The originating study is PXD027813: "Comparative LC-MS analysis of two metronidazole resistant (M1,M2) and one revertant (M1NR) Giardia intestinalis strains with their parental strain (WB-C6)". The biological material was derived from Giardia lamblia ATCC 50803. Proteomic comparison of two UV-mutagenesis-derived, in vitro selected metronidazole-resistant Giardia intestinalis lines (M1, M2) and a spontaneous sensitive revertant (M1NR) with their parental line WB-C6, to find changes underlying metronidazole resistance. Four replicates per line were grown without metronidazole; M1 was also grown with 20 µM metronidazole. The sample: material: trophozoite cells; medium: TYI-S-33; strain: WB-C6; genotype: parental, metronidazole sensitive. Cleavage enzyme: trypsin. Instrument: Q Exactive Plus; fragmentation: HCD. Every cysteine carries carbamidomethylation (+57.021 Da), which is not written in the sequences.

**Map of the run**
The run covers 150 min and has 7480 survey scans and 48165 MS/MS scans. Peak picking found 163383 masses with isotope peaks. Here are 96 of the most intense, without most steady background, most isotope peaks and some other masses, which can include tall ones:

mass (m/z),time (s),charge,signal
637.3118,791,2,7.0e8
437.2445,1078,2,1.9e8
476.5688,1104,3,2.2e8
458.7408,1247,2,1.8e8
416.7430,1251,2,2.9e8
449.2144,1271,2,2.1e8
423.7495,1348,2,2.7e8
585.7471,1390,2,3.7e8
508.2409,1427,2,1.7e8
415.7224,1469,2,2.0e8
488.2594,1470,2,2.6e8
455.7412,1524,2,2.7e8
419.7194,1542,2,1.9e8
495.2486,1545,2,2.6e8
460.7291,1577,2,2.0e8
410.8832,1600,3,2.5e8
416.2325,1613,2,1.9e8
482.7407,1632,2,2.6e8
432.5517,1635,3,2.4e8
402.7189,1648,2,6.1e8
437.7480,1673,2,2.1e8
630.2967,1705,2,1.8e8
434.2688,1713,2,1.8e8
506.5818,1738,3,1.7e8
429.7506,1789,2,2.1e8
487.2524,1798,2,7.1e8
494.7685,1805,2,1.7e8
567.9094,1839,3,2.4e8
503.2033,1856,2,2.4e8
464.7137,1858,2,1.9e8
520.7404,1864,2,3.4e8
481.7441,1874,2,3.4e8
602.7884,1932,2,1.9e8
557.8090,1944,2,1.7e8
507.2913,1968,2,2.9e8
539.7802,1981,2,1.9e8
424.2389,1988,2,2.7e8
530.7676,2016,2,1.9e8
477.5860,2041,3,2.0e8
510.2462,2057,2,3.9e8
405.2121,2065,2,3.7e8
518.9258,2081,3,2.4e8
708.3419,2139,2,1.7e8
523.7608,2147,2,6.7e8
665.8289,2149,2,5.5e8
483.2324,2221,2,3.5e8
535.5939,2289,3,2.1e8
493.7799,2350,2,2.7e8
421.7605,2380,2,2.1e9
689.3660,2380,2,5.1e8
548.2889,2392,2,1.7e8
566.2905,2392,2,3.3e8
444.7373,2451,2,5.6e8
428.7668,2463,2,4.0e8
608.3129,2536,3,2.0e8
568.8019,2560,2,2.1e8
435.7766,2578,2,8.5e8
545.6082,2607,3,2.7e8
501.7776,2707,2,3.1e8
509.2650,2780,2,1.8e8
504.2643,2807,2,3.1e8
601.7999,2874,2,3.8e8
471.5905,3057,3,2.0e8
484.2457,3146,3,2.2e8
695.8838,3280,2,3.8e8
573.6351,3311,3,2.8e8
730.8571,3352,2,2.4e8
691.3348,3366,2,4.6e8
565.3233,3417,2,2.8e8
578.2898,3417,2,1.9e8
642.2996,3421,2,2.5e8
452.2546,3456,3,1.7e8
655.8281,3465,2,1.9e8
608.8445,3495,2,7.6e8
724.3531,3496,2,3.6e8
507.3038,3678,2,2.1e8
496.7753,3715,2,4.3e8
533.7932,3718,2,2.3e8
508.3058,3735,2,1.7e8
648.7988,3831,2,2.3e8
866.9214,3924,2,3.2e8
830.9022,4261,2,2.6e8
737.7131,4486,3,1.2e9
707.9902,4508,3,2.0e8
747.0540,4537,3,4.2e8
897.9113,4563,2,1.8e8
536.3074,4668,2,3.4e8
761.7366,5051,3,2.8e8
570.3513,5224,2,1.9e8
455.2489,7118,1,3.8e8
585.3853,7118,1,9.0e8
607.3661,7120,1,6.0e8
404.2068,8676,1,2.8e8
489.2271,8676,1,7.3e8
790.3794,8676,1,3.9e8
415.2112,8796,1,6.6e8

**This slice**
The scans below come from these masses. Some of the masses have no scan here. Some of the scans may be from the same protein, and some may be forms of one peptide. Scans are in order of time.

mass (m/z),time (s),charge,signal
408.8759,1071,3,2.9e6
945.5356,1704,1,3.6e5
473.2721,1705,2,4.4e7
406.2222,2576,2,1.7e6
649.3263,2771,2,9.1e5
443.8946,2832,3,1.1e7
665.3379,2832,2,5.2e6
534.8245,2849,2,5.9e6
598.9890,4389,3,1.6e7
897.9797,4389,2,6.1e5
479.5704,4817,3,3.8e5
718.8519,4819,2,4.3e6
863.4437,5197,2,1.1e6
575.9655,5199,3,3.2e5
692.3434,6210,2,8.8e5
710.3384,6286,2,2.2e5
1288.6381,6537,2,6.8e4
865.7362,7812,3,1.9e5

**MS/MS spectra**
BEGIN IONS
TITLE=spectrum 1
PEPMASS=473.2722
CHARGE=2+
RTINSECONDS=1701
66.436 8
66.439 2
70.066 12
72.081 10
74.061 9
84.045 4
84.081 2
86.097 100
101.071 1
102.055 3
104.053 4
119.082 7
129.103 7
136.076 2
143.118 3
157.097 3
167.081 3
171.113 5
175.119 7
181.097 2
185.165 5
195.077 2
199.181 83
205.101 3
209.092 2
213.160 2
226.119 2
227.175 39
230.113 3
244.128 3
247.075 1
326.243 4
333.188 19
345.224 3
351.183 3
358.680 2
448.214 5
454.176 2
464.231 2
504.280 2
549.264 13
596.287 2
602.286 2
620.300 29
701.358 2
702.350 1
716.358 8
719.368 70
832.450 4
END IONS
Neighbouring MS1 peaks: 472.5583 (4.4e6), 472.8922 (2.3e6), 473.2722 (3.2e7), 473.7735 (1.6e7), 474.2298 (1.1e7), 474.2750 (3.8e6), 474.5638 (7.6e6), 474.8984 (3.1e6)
Putative peptide: IIVATDGTR
Confidence in the match: confident
Source protein: Malate dehydrogenase (GL50803_0014285, A8BE38)
Annotated peaks:
y1	175.119
y3	333.188
y4	448.214
y5	549.264
y6	620.300
y7	719.368
y8	832.450
b2	227.175
b3	326.243
y6-18	602.286
y7-18	701.358
y7-18^2+	351.183
a2	199.181
VA-28 internal	143.118
VA internal	171.113
IV-28 internal	185.165
IV internal	213.160
imm. V	72.081
imm. T	74.061
imm. L/I	86.097

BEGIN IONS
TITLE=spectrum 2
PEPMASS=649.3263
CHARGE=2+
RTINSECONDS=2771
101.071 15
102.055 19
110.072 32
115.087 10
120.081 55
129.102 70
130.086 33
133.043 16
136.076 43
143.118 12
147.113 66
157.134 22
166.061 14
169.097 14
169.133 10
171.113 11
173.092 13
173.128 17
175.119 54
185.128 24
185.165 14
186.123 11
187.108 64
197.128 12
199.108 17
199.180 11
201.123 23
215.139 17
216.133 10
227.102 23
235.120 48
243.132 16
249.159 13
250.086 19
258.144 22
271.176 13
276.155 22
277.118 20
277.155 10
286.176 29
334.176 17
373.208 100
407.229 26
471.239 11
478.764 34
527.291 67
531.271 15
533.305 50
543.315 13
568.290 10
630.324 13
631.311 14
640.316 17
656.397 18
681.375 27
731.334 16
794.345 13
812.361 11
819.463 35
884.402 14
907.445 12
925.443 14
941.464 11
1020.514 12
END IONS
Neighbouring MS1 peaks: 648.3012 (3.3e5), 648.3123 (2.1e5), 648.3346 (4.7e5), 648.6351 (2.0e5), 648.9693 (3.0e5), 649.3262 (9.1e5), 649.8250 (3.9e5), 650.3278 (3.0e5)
Putative peptide: EDPHYLGIPEK
Confidence in the match: confident
Source protein: Malate dehydrogenase (GL50803_0014285, A8BE38)
Annotated peaks:
y1	147.113
y2	276.155
y3	373.208
y5	543.315
y6	656.397
y7	819.463
y8^2+	478.764
y9^2+	527.291
b7	812.361
b8	925.443
y1-18	129.102
y1-17	130.086
y2-18	258.144
b7-18	794.345
a1	102.055
prec-18^2+	640.316
YLG internal	334.176
PHYLG internal	568.290
PHYLGI internal	681.375
imm. H	110.072
imm. Y	136.076

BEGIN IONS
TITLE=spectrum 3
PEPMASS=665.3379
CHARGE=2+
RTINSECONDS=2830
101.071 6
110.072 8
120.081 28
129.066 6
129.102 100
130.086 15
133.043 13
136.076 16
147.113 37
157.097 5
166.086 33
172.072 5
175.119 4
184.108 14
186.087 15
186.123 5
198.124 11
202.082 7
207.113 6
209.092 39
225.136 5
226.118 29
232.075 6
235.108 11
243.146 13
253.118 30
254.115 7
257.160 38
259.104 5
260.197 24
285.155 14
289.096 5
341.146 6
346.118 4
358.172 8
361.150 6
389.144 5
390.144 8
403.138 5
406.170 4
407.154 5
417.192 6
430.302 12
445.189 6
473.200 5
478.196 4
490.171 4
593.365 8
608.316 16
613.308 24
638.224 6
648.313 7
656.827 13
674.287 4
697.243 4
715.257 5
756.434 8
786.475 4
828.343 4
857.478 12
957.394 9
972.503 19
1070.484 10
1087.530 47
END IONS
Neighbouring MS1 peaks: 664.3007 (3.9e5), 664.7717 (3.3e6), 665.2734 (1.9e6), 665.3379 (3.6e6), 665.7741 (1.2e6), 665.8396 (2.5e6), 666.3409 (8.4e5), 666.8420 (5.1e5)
Putative peptide: NKDDTYYGIIK
Confidence in the match: confident
Source protein: Malate dehydrogenase (GL50803_0014285, A8BE38)
Annotated peaks:
y1	147.113
y2	260.197
y4	430.302
y5	593.365
y6	756.434
y7	857.478
y8	972.503
y9	1087.530
y10^2+	608.316
b2	243.146
b3	358.172
b4	473.200
b8	957.394
b9	1070.484
y1-18	129.102
y1-17	130.086
b2-18	225.136
b2-17	226.118
b3-17	341.146
prec-17^2+	656.827
imm. Y	136.076

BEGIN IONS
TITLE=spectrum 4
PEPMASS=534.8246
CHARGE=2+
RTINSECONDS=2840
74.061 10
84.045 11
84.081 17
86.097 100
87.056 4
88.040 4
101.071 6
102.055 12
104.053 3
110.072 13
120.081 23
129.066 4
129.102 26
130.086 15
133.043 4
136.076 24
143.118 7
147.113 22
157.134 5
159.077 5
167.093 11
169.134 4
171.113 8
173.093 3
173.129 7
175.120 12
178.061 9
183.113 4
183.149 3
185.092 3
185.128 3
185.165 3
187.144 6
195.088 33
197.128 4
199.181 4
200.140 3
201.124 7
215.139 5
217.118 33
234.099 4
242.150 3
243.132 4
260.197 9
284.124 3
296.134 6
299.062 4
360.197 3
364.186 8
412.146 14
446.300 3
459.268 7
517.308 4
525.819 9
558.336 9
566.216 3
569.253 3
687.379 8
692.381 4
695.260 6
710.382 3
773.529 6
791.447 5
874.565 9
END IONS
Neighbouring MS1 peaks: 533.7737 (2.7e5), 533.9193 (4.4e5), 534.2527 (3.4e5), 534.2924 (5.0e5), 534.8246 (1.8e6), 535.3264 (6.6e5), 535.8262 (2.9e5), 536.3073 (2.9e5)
Putative peptide: GHTTLLSVIK
Confidence in the match: confident
Source protein: Malate dehydrogenase (GL50803_0014285, A8BE38)
Annotated peaks:
y1	147.113
y2	260.197
y4	446.300
y8	874.565
b2	195.088
b3	296.134
b7	710.382
y1-18	129.102
y1-17	130.086
b8-18	791.447
a2	167.093
prec-18^2+	525.819
imm. T	74.061
imm. K-17	84.081
imm. L/I	86.097
imm. H	110.072

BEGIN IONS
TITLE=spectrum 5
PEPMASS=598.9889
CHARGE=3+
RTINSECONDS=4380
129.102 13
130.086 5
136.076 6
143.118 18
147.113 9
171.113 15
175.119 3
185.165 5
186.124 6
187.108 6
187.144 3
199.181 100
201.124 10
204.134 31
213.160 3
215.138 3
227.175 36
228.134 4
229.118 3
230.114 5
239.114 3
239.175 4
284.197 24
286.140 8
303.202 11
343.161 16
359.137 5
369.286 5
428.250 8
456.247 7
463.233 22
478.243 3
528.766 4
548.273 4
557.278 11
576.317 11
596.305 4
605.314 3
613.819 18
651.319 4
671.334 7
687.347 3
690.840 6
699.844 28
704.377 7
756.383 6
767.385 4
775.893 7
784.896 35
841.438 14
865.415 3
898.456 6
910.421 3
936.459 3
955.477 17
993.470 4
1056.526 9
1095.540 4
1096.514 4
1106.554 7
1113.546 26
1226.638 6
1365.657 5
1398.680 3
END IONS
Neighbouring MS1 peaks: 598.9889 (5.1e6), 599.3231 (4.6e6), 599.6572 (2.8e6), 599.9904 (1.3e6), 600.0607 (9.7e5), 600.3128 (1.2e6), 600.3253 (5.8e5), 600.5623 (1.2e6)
Putative peptide: ILGLGDLGTGGHQICVGK
Confidence in the match: confident
Source protein: Malate dehydrogenase (GL50803_0014285, A8BE38)
Annotated peaks:
y1	147.113
y2	204.134
y3	303.202
y4	463.233
y5	576.317
y6	704.377
y7	841.438
y8	898.456
y9	955.477
y9^2+	478.243
y10	1056.526
y10^2+	528.766
y11	1113.546
y11^2+	557.278
y12	1226.638
y12^2+	613.819
y13^2+	671.334
y14	1398.680
y14^2+	699.844
y15^2+	756.383
y16^2+	784.896
b2	227.175
b3	284.197
y1-18	129.102
y1-17	130.086
y2-18	186.124
y2-17	187.108
y6-17	687.347
y11-18	1095.540
y11-17	1096.514
y11-18^2+	548.273
y14-18^2+	690.840
y16-18^2+	775.893
a2	199.181
LG-28 internal	143.118
LG internal	171.113
DL-28 internal	201.124
GLG internal	228.134
DL internal	229.118
LGD internal	286.140
GLGD internal	343.161

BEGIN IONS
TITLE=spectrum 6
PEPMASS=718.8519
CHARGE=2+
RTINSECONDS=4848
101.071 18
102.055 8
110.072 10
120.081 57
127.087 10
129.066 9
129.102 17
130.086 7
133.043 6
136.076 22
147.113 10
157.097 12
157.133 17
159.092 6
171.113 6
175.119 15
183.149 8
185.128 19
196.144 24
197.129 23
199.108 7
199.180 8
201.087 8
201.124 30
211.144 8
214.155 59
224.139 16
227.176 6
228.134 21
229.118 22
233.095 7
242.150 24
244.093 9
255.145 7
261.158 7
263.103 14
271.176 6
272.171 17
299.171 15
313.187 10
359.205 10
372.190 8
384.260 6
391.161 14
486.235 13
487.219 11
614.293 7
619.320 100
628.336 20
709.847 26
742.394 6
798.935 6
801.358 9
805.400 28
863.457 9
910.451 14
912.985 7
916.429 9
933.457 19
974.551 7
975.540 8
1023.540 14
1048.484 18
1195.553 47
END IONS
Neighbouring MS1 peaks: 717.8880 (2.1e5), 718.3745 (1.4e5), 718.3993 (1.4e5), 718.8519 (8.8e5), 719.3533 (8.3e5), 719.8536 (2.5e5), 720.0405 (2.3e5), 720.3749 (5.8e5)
Putative peptide: QIFDQWPYSPR
Confidence in the match: confident
Source protein: Malate dehydrogenase (GL50803_0014285, A8BE38)
Annotated peaks:
y1	175.119
y2	272.171
y3	359.205
y5	619.320
y6	805.400
y7	933.457
y8	1048.484
y9	1195.553
b2	242.150
y2-17	255.145
y7-17	916.429
b2-18	224.139
b3-17	372.190
b4-18	486.235
b4-17	487.219
b5-18	614.293
b6-17	801.358
a1	101.071
a2	214.155
prec-18^2+	709.847
DQ internal	244.093
IF internal	261.158
FD internal	263.103
FDQ internal	391.161
imm. F	120.081
imm. Y	136.076
imm. W	159.092

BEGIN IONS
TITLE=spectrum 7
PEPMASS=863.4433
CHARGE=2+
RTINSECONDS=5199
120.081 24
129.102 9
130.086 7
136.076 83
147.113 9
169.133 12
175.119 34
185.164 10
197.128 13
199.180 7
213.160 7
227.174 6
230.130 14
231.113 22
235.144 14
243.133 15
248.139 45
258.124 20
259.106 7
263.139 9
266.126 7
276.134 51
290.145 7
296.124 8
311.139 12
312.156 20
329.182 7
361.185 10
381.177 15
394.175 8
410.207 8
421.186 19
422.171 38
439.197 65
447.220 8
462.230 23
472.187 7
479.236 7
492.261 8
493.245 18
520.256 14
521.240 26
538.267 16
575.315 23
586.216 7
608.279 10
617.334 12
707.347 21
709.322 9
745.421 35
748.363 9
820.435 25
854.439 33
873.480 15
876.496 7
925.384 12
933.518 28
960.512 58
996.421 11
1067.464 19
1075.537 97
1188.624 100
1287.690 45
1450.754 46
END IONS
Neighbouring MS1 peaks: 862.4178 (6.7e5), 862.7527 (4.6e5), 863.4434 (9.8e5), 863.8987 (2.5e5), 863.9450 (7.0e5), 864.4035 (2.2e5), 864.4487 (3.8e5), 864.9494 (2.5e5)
Putative peptide: QFYVIDSQGLLTADR
Confidence in the match: confident
Source protein: Malate dehydrogenase (GL50803_0014285, A8BE38)
Annotated peaks:
y1	175.119
y2	290.145
y3	361.185
y4	462.230
y5	575.315
y7	745.421
y8	873.480
y9	960.512
y10	1075.537
y11	1188.624
y12	1287.690
y13	1450.754
b2	276.134
b3	439.197
b4	538.267
b2-18	258.124
b2-17	259.106
b3-18	421.186
b3-17	422.171
b4-18	520.256
b4-17	521.240
b6-18	748.363
a2	248.139
prec-18^2+	854.439
VI-28 internal	185.164
LL-28 internal	199.180
VI internal	213.160
LL internal	227.174
YV-28 internal	235.144
YV internal	263.139
FY internal	311.139
FYV internal	410.207
imm. F	120.081
imm. Y	136.076

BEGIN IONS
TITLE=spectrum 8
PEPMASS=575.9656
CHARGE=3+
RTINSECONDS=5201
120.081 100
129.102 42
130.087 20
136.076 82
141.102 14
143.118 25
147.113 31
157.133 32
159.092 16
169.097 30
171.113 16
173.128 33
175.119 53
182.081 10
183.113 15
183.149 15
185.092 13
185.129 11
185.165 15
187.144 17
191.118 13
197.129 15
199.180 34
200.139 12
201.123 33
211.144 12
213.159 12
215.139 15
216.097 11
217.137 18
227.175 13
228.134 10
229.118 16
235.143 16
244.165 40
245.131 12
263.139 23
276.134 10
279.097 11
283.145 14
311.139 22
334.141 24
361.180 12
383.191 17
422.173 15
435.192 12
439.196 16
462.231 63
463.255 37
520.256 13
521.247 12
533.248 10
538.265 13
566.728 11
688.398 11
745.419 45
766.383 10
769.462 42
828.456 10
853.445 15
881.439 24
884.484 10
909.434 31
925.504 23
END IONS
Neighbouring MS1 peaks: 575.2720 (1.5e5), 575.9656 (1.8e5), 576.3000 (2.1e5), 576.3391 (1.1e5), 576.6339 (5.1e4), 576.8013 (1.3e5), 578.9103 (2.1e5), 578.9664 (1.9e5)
The same neutral mass as scan 7, at another charge and at about the same time. Shared peaks include scan 7's b2, b3, b4, y1, y3, y4 and y7.
Putative peptide: QFYVIDSQGLLTADR
Confidence in the match: confident
Source protein: Malate dehydrogenase (GL50803_0014285, A8BE38)
Annotated peaks:
y1	175.119
y3	361.180
y4	462.231
y6	688.398
y7	745.419
b2	276.134
b3	439.196
b4	538.265
b6	766.383
b3-17	422.173
b4-18	520.256
imm. F	120.081
imm. Y	136.076

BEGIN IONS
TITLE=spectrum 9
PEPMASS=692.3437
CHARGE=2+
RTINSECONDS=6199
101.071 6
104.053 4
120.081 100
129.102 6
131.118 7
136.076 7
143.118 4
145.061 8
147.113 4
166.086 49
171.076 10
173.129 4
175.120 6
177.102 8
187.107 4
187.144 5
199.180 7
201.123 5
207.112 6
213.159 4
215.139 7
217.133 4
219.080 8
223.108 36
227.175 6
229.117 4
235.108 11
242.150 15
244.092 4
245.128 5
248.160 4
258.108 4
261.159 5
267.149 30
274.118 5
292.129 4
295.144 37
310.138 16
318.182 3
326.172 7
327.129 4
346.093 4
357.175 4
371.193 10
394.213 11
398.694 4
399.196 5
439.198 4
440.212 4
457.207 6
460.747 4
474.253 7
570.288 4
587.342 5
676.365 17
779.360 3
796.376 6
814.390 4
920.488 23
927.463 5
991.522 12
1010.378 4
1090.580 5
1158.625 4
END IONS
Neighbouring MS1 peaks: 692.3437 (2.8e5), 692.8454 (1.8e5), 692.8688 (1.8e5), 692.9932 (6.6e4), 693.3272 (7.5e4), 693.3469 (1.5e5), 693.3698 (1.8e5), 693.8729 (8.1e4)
Putative peptide: LQEVNETLFSGF
Confidence in the match: confident
Source protein: Malate dehydrogenase (GL50803_0014285, A8BE38)
Annotated peaks:
y1	166.086
y2	223.108
y3	310.138
y4	457.207
y5	570.288
b2	242.150
b3	371.193
b7	814.390
b8	927.463
y3-18	292.129
y4-18	439.198
b7-18	796.376
SG internal	145.061
TL-28 internal	187.144
EV-28 internal	201.123
FS-28 internal	207.112
TL internal	215.139
EV internal	229.117
FS internal	235.108
NE internal	244.092
QE internal	258.108
LF internal	261.159
QEV internal	357.175
imm. Q	101.071
imm. F	120.081

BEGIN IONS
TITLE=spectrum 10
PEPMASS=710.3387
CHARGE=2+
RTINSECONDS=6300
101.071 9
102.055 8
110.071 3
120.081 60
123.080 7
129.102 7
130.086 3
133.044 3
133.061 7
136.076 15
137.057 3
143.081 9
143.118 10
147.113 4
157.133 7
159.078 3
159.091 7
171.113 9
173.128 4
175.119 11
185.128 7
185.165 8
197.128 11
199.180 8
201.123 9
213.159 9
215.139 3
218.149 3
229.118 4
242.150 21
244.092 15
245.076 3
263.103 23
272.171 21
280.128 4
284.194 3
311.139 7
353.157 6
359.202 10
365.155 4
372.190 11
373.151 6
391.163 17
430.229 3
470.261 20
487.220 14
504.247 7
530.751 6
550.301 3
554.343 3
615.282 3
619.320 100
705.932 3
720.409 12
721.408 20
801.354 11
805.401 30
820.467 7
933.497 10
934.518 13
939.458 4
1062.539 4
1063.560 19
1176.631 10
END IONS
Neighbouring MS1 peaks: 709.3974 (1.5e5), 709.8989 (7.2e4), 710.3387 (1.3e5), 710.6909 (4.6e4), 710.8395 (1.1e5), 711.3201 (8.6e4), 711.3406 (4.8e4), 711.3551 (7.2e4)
Relative to scan 6, this peptide measures about 17.03 Da lighter. Recurring here: that scan's y1, y2, y3, y5 and y6.
Putative peptide: (-17.03)-QIFDQWPYSPR
Confidence in the match: confident
Source protein: Malate dehydrogenase (GL50803_0014285, A8BE38)
Annotated peaks:
y1	175.119
y2	272.171
y3	359.202
y5	619.320
y6	805.401
b3	372.190
b4	487.220
b5	615.282
b6	801.354
a2	197.128
DQ internal	244.092
FD internal	263.103
FDQ internal	391.163
IFDQ internal	504.247
imm. Q	101.071
imm. F	120.081
imm. Y	136.076
imm. W	159.091

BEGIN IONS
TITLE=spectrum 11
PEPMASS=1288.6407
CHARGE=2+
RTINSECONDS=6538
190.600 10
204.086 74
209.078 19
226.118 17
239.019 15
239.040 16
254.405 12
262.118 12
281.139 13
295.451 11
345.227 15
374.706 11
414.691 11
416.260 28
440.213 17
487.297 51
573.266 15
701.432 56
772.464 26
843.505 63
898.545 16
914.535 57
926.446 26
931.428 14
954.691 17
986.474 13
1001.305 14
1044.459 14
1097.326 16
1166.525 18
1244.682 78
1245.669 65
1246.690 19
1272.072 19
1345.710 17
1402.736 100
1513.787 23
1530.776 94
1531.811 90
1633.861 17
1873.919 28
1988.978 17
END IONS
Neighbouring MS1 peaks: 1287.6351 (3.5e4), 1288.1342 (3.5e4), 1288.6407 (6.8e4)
Putative peptide: DAGPVFNDDIQGTGCIAAATIAAGLR isolated at M+2
Confidence in the match: confident
Source protein: Malate dehydrogenase (GL50803_0014285, A8BE38)
Annotated peaks:
y3	345.227
y4	416.260
y5	487.297
y7	701.432
y8	772.464
y9	843.505
y10	914.535
y13	1244.682
y14	1345.710
y15	1402.736
y16	1530.776
y19	1873.919
b5	440.213
b10	1044.459
y16-17	1513.787
AGP internal	226.118
FN internal	262.118
PVFND internal	573.266

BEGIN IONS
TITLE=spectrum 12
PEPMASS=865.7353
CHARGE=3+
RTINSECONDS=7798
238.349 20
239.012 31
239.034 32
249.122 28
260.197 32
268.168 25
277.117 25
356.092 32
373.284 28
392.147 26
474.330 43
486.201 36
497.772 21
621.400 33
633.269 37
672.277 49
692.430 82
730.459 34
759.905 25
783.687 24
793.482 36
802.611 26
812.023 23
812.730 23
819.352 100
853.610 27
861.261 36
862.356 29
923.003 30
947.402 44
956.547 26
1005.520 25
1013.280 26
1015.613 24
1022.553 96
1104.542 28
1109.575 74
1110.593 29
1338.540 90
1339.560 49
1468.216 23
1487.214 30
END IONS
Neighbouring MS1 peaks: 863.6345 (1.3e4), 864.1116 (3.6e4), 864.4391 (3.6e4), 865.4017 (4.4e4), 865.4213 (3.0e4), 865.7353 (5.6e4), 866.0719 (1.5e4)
Putative peptide: WPDCIFQFEDFSNDTAFTLLK isolated at M+1
Confidence in the match: confident
Source protein: Malate dehydrogenase (GL50803_0014285, A8BE38)
Annotated peaks:
y2	260.197
y3	373.284
y4	474.330
y5	621.400
y6	692.430
y7	793.482
y9	1022.553
y10	1109.575
b5	672.277
b6	819.352
b7	947.402
b10	1338.540
y9-17	1005.520
FT internal	249.122
FE internal	277.117
FED internal	392.147
PDCI internal	486.201
PDCIF internal	633.269

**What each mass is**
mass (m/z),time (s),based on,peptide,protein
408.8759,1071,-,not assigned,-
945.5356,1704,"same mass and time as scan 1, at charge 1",IIVATDGTR,Malate dehydrogenase (A8BE38)
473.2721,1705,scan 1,IIVATDGTR,Malate dehydrogenase (A8BE38)
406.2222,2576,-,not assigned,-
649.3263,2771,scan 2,EDPHYLGIPEK,Malate dehydrogenase (A8BE38)
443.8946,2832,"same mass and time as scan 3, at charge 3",NKDDTYYGIIK,Malate dehydrogenase (A8BE38)
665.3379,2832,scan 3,NKDDTYYGIIK,Malate dehydrogenase (A8BE38)
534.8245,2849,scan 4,GHTTLLSVIK,Malate dehydrogenase (A8BE38)
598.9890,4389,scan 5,ILGLGDLGTGGHQICVGK,Malate dehydrogenase (A8BE38)
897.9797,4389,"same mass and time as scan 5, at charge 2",ILGLGDLGTGGHQICVGK,Malate dehydrogenase (A8BE38)
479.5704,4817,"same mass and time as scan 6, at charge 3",QIFDQWPYSPR,Malate dehydrogenase (A8BE38)
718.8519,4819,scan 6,QIFDQWPYSPR,Malate dehydrogenase (A8BE38)
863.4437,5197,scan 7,QFYVIDSQGLLTADR,Malate dehydrogenase (A8BE38)
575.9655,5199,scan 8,QFYVIDSQGLLTADR,Malate dehydrogenase (A8BE38)
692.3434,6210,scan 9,LQEVNETLFSGF,Malate dehydrogenase (A8BE38)
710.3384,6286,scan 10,(-17.03)-QIFDQWPYSPR,Malate dehydrogenase (A8BE38)
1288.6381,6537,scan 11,DAGPVFNDDIQGTGCIAAATIAAGLR isolated at M+2,Malate dehydrogenase (A8BE38)
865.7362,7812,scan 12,WPDCIFQFEDFSNDTAFTLLK isolated at M+1,Malate dehydrogenase (A8BE38)

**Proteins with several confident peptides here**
- Scans 1, 2, 3, 4, 5, 6, 7, 8, 9, 10, 11 and 12: 10 peptides of Malate dehydrogenase (GL50803_0014285, A8BE38). These scans cover residues 68-79, 126-163, 194-204, 206-216, 226-246, 250-275, 325-339 and 363-372 of its 557 residues.